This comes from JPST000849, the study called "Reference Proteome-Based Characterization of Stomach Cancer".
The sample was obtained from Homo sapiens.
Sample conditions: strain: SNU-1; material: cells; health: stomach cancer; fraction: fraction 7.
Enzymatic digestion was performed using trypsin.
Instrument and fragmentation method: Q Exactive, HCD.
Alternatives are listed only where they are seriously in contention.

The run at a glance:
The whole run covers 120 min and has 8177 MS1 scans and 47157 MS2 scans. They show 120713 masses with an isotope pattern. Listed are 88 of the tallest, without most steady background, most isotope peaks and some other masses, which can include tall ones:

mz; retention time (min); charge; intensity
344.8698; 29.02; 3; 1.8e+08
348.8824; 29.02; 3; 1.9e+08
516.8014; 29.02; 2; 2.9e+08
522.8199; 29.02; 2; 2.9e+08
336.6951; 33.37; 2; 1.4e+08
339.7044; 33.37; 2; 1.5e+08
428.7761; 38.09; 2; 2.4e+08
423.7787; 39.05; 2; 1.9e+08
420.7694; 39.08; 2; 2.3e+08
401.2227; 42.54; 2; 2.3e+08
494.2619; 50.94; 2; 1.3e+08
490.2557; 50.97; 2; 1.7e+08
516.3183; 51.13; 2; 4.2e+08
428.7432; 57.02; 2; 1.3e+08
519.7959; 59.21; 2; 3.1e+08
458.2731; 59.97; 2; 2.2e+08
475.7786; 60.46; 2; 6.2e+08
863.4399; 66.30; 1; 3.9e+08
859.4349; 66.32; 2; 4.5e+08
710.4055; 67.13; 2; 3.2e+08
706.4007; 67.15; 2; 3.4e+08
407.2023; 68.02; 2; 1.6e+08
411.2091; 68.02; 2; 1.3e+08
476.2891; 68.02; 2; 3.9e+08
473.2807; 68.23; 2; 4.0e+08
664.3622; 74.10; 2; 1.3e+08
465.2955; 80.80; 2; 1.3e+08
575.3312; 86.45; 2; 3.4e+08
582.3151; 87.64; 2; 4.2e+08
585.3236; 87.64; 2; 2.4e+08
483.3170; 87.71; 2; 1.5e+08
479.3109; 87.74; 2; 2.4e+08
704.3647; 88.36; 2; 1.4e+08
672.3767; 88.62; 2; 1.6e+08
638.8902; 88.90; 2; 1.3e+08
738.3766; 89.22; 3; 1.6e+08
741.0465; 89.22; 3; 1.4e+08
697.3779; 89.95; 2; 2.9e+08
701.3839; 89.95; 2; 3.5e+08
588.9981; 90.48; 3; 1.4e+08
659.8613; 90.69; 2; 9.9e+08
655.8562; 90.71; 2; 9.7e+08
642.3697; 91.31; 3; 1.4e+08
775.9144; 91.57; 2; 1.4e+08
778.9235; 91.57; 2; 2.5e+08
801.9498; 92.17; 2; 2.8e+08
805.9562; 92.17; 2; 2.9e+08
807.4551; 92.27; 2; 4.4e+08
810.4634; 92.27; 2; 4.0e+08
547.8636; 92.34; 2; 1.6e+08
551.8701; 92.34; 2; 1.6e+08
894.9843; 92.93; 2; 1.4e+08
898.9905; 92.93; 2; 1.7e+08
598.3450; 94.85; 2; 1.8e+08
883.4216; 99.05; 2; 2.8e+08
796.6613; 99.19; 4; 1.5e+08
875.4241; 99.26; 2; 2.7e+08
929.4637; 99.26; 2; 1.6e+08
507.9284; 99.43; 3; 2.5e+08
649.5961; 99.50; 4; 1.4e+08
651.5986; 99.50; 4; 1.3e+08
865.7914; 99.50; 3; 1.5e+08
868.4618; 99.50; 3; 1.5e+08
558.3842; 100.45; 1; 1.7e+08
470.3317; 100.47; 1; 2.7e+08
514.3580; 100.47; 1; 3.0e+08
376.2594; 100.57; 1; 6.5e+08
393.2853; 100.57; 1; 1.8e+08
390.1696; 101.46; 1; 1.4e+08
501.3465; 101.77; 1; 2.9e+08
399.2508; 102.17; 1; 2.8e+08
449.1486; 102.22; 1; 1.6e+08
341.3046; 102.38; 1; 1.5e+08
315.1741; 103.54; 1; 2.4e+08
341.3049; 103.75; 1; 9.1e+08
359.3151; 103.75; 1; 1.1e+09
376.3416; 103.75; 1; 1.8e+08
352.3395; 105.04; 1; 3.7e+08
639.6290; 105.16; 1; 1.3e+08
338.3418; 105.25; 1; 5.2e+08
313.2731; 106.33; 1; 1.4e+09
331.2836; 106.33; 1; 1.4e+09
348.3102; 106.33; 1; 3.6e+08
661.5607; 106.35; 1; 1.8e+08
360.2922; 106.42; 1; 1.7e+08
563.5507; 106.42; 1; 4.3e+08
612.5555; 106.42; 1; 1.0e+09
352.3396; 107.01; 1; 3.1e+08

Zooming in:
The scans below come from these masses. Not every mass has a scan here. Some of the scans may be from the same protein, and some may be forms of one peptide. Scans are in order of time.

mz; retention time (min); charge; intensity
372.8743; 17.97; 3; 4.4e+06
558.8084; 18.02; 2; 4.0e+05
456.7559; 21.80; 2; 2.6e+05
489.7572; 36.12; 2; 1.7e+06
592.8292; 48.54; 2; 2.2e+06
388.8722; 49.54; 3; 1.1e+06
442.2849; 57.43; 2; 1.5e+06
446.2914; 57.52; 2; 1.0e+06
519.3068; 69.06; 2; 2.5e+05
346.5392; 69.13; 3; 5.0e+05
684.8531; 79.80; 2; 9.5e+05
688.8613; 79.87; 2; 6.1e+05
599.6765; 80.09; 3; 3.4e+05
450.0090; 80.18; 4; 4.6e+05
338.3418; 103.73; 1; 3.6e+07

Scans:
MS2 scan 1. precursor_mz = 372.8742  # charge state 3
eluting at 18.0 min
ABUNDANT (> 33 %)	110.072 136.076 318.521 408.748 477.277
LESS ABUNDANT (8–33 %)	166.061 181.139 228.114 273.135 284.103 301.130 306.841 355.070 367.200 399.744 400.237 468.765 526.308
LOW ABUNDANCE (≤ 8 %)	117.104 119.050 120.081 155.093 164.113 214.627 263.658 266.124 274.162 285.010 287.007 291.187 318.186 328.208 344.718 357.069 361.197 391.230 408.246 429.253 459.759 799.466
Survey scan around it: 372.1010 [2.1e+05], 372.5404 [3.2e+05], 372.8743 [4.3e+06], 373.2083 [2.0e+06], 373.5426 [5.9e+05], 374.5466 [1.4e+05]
Proposed peptides: {"YHQR(+6)PTFR(+6)": "almost certain, 99%"}
Protein: Filamin-B (FLNB, O75369)
Fragment assignments: 181.139 is y1; 328.208 is y2; 429.253 is y3; 526.308 is y4; 263.658 is y4++; 344.718 is y5++; 408.748 is y6++; 477.277 is y7++; 318.521 is y7+++; 301.130 is b2; 164.113 is y1-NH3; 799.466 is y6-NH3; 399.744 is y6-H2O++; 400.237 is y6-NH3++; 468.765 is y7-NH3++; 273.135 is a2; 367.200 is prec-NH3+++; 266.124 is internal HQ; 291.187 is internal QR(+6); 110.072 is imm. H; 120.081 is imm. F; 136.076 is imm. Y

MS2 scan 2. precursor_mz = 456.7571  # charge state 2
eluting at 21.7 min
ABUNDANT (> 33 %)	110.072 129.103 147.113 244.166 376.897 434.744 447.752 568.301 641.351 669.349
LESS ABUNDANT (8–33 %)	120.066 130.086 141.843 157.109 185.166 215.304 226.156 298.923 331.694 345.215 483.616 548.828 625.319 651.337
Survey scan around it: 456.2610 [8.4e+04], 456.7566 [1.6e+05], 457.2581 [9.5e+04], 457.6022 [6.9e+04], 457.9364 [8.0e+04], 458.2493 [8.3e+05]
Proposed peptides: {"RWPQTPK": "highly likely, 95%"}
Protein: Proliferation marker protein Ki-67 (MKI67, P46013)
Fragment assignments: 147.113 is y1; 244.166 is y2; 345.215 is y3; 568.301 is b4; 669.349 is b5; 129.103 is y1-H2O; 130.086 is y1-NH3; 226.156 is y2-H2O; 651.337 is b5-H2O; 641.351 is a5; 447.752 is prec-H2O++

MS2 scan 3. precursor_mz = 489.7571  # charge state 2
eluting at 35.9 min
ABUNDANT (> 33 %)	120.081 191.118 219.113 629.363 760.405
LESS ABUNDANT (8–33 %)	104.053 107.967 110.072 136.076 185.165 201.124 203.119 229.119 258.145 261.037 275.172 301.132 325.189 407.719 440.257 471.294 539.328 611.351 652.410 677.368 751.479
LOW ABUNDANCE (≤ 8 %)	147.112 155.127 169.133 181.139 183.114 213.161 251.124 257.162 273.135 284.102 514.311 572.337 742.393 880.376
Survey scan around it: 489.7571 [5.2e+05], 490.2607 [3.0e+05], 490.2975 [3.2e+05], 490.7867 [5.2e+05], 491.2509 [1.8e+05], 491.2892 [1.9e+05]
Proposed peptides: {"AFMGTPVQK": "almost certain, 99%"}
Protein: Proliferation marker protein Ki-67 (MKI67, P46013)
Fragment assignments: 147.112 is y1; 275.172 is y2; 471.294 is y4; 572.337 is y5; 629.363 is y6; 760.405 is y7; 219.113 is b2; 257.162 is y2-H2O; 258.145 is y2-NH3; 611.351 is y6-H2O; 742.393 is y7-H2O; 191.118 is a2; 325.189 is internal PVQ; 104.053 is imm. M; 120.081 is imm. F

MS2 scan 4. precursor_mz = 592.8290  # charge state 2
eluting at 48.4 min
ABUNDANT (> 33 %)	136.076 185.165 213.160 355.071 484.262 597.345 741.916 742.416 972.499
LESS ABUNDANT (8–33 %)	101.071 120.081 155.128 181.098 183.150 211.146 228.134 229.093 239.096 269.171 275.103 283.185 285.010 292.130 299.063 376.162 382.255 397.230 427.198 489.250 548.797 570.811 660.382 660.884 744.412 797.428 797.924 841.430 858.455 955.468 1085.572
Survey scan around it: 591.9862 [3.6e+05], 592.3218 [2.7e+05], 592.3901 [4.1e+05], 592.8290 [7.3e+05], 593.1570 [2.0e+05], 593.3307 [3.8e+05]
Proposed peptides: {"VLNNFISNQK(+8)": "almost certain, 99%"}
Protein: Proliferation marker protein Ki-67 (MKI67, P46013)
Fragment assignments: 155.128 is y1; 283.185 is y2; 397.230 is y3; 484.262 is y4; 597.345 is y5; 744.412 is y6; 858.455 is y7; 972.499 is y8; 213.160 is b2; 841.430 is y7-NH3; 955.468 is y8-NH3; 185.165 is a2; 228.134 is internal LN; 229.093 is internal NN; 376.162 is internal NNF; 489.250 is internal LNNF; 101.071 is imm. Q; 120.081 is imm. F

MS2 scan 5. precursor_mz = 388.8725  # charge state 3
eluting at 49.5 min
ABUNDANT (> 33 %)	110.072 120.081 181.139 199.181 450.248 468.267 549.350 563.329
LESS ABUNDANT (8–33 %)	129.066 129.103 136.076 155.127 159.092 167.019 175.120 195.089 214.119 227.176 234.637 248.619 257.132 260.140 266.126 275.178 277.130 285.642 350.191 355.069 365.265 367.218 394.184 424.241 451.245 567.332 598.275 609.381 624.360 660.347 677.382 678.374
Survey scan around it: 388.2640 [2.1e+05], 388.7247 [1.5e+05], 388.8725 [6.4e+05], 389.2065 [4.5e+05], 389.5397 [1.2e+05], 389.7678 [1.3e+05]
Proposed peptides: {"AGHQFGVTWR(+6)": "almost certain, 99%"}
Protein: Small ribosomal subunit protein mS39 (PTCD3, Q96EY7)
Fragment assignments: 181.139 is y1; 367.218 is y2; 468.267 is y3; 234.637 is y3++; 567.332 is y4; 624.360 is y5; 450.248 is y7++; 129.066 is b2; 266.126 is b3; 394.184 is b4; 598.275 is b6; 350.191 is y2-NH3; 451.245 is y3-NH3; 195.089 is internal GH; 110.072 is imm. H; 120.081 is imm. F; 159.092 is imm. W

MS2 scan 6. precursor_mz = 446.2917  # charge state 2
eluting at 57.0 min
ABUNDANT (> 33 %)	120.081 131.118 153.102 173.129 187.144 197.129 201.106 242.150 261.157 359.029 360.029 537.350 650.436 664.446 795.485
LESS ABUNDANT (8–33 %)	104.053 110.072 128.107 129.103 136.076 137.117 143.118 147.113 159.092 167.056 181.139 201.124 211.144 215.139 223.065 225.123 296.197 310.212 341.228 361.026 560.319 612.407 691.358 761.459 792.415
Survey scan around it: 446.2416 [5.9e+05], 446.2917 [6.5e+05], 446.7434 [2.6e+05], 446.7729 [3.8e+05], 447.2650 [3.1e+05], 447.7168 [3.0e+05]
Proposed peptides: {"IQLPVVSK(+8)": "almost certain, 99%"}
Protein: Proliferation marker protein Ki-67 (MKI67, P46013)
Fragment assignments: 341.228 is y3; 537.350 is y5; 242.150 is b2; 650.436 is b6; 137.117 is y1-H2O; 761.459 is y7-NH3; 225.123 is b2-NH3; 296.197 is internal PVV; 310.212 is internal LPV

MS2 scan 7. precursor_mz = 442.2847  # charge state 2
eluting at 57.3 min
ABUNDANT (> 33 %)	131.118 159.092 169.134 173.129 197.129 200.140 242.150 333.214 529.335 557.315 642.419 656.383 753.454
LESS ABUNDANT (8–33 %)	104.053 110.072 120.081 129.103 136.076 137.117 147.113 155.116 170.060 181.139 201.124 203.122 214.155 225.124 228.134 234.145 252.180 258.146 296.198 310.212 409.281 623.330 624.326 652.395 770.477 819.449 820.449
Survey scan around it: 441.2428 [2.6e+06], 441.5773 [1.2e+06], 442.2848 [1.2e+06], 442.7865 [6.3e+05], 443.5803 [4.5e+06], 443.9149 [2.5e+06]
Compared with scan 6, the neutral mass is about 8.01 Da lighter. The peaks in common include scan 6's b2. Shifted by that mass: that scan's y3 to 333.214, y5 to 529.335.
Proposed peptides: {"IQLPVVSK": "almost certain, 99%"}
Protein: Proliferation marker protein Ki-67 (MKI67, P46013)
Fragment assignments: 147.113 is y1; 234.145 is y2; 333.214 is y3; 529.335 is y5; 642.419 is y6; 770.477 is y7; 242.150 is b2; 129.103 is y1-H2O; 753.454 is y7-NH3; 225.124 is b2-NH3; 214.155 is a2; 296.198 is internal PVV; 310.212 is internal LPV; 409.281 is internal LPVV

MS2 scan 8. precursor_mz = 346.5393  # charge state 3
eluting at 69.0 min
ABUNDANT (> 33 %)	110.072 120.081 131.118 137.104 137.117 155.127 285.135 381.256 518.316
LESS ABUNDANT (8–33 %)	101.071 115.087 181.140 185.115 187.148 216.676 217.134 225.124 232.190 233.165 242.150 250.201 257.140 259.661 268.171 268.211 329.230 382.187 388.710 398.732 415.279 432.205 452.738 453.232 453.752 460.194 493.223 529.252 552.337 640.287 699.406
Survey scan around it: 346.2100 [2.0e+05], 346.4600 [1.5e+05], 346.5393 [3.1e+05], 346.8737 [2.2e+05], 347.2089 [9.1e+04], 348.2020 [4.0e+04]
Proposed peptides: {"IQPFHFIK(+8)": "almost certain, 99%"}
Protein: F-box only protein 22 (FBXO22, Q8NEZ5)
Fragment assignments: 155.127 is y1; 268.211 is y2; 415.279 is y3; 552.337 is y4; 699.406 is y5; 398.732 is y6++; 242.150 is b2; 137.117 is y1-H2O; 250.201 is y2-H2O; 225.124 is b2-NH3; 382.187 is internal PFH; 432.205 is internal FHF; 529.252 is internal PFHF; 101.071 is imm. Q; 110.072 is imm. H; 120.081 is imm. F

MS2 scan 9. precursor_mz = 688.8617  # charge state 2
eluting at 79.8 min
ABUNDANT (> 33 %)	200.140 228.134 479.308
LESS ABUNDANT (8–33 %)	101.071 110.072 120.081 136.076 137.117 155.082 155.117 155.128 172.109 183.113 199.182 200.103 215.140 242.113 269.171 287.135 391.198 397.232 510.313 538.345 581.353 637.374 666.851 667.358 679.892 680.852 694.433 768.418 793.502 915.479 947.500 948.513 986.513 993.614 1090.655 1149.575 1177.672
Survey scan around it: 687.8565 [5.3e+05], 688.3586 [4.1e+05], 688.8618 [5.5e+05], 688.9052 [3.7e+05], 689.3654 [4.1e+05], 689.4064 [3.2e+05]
Proposed peptides: {"NIYAFMGTPVQK(+8)": "almost certain, 99%"}
Protein: Proliferation marker protein Ki-67 (MKI67, P46013)
Fragment assignments: 155.128 is y1; 479.308 is y4; 637.374 is y6; 768.418 is y7; 915.479 is y8; 986.513 is y9; 1149.575 is y10; 228.134 is b2; 391.198 is b3; 137.117 is y1-H2O; 200.140 is a2; 101.071 is imm. Q; 120.081 is imm. F; 136.076 is imm. Y

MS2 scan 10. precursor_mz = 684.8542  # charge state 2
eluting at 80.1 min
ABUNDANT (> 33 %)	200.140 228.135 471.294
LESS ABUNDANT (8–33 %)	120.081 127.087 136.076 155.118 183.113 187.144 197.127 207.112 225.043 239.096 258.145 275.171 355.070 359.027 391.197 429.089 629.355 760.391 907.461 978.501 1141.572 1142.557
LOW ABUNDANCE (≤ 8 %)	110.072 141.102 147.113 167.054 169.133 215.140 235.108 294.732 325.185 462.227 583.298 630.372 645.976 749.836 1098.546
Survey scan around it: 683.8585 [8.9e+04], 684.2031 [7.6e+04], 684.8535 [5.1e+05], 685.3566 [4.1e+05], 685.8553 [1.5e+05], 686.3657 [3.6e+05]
Relative to scan 9, this peptide measures about 8.02 Da lighter. Shared peaks include scan 9's b2 and b3. Moved by the same mass: scan 9's y1 to 147.113, y4 to 471.294, y6 to 629.355, y7 to 760.391, y8 to 907.461.
Proposed peptides: {"NIYAFMGTPVQK": "almost certain, 99%"}
Protein: Proliferation marker protein Ki-67 (MKI67, P46013)
Fragment assignments: 147.113 is y1; 275.171 is y2; 471.294 is y4; 629.355 is y6; 760.391 is y7; 907.461 is y8; 978.501 is y9; 1141.572 is y10; 228.135 is b2; 391.197 is b3; 462.227 is b4; 258.145 is y2-NH3; 200.140 is a2; 169.133 is internal PV-CO; 197.127 is internal PV; 207.112 is internal YA-CO; 235.108 is internal YA; 325.185 is internal PVQ; 120.081 is imm. F; 136.076 is imm. Y

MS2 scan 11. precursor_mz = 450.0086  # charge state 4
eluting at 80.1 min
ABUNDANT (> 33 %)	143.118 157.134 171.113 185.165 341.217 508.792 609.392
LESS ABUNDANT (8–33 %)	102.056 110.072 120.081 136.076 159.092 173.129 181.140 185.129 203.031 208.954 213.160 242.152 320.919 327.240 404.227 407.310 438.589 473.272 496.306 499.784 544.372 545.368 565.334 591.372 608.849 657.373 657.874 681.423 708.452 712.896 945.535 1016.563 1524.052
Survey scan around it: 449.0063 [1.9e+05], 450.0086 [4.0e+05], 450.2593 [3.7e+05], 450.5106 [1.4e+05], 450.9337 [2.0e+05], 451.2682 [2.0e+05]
Proposed peptides: {"AIGIEPSLATYHHIIR(+6)": "almost certain, 99%"}
Protein: Small ribosomal subunit protein mS39 (PTCD3, Q96EY7)
Fragment assignments: 181.140 is y1; 407.310 is y3; 544.372 is y4; 681.423 is y5; 341.217 is y5++; 945.535 is y7; 473.272 is y7++; 1016.563 is y8; 508.792 is y8++; 565.334 is y9++; 608.849 is y10++; 657.373 is y11++; 438.589 is y11+++; 185.129 is b2; 242.152 is b3; 499.784 is y8-H2O++; 712.896 is y12-H2O++; 157.134 is a2; 143.118 is internal IG-CO; 171.113 is internal IG; 102.056 is imm. E; 110.072 is imm. H; 136.076 is imm. Y

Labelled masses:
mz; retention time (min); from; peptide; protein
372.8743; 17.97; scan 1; YHQR(+6)PTFR(+6); FLNB
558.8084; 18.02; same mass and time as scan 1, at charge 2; YHQR(+6)PTFR(+6); FLNB
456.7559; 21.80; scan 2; RWPQTPK; MKI67
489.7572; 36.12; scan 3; AFMGTPVQK; MKI67
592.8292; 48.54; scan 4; VLNNFISNQK(+8); MKI67
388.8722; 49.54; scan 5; AGHQFGVTWR(+6); PTCD3
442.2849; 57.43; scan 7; IQLPVVSK; MKI67
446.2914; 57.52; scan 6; IQLPVVSK(+8); MKI67
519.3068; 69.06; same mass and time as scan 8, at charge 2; IQPFHFIK(+8); FBXO22
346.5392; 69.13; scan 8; IQPFHFIK(+8); FBXO22
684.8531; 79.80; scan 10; NIYAFMGTPVQK; MKI67
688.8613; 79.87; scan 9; NIYAFMGTPVQK(+8); MKI67
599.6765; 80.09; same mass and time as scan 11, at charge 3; AIGIEPSLATYHHIIR(+6); PTCD3
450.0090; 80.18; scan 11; AIGIEPSLATYHHIIR(+6); PTCD3
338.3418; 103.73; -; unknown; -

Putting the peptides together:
- Scans 2, 3, 4, 6, 7, 9 and 10: 5 peptides of Proliferation marker protein Ki-67 (MKI67, P46013). These scans cover residues 39-46, 736-745, 1189-1197, 1550-1561 and 2301-2307 of its 3256 residues.
- Scans 5 and 11: 2 peptides of Small ribosomal subunit protein mS39 (PTCD3, Q96EY7). These scans cover residues 230-239 and 362-377 of its 689 residues.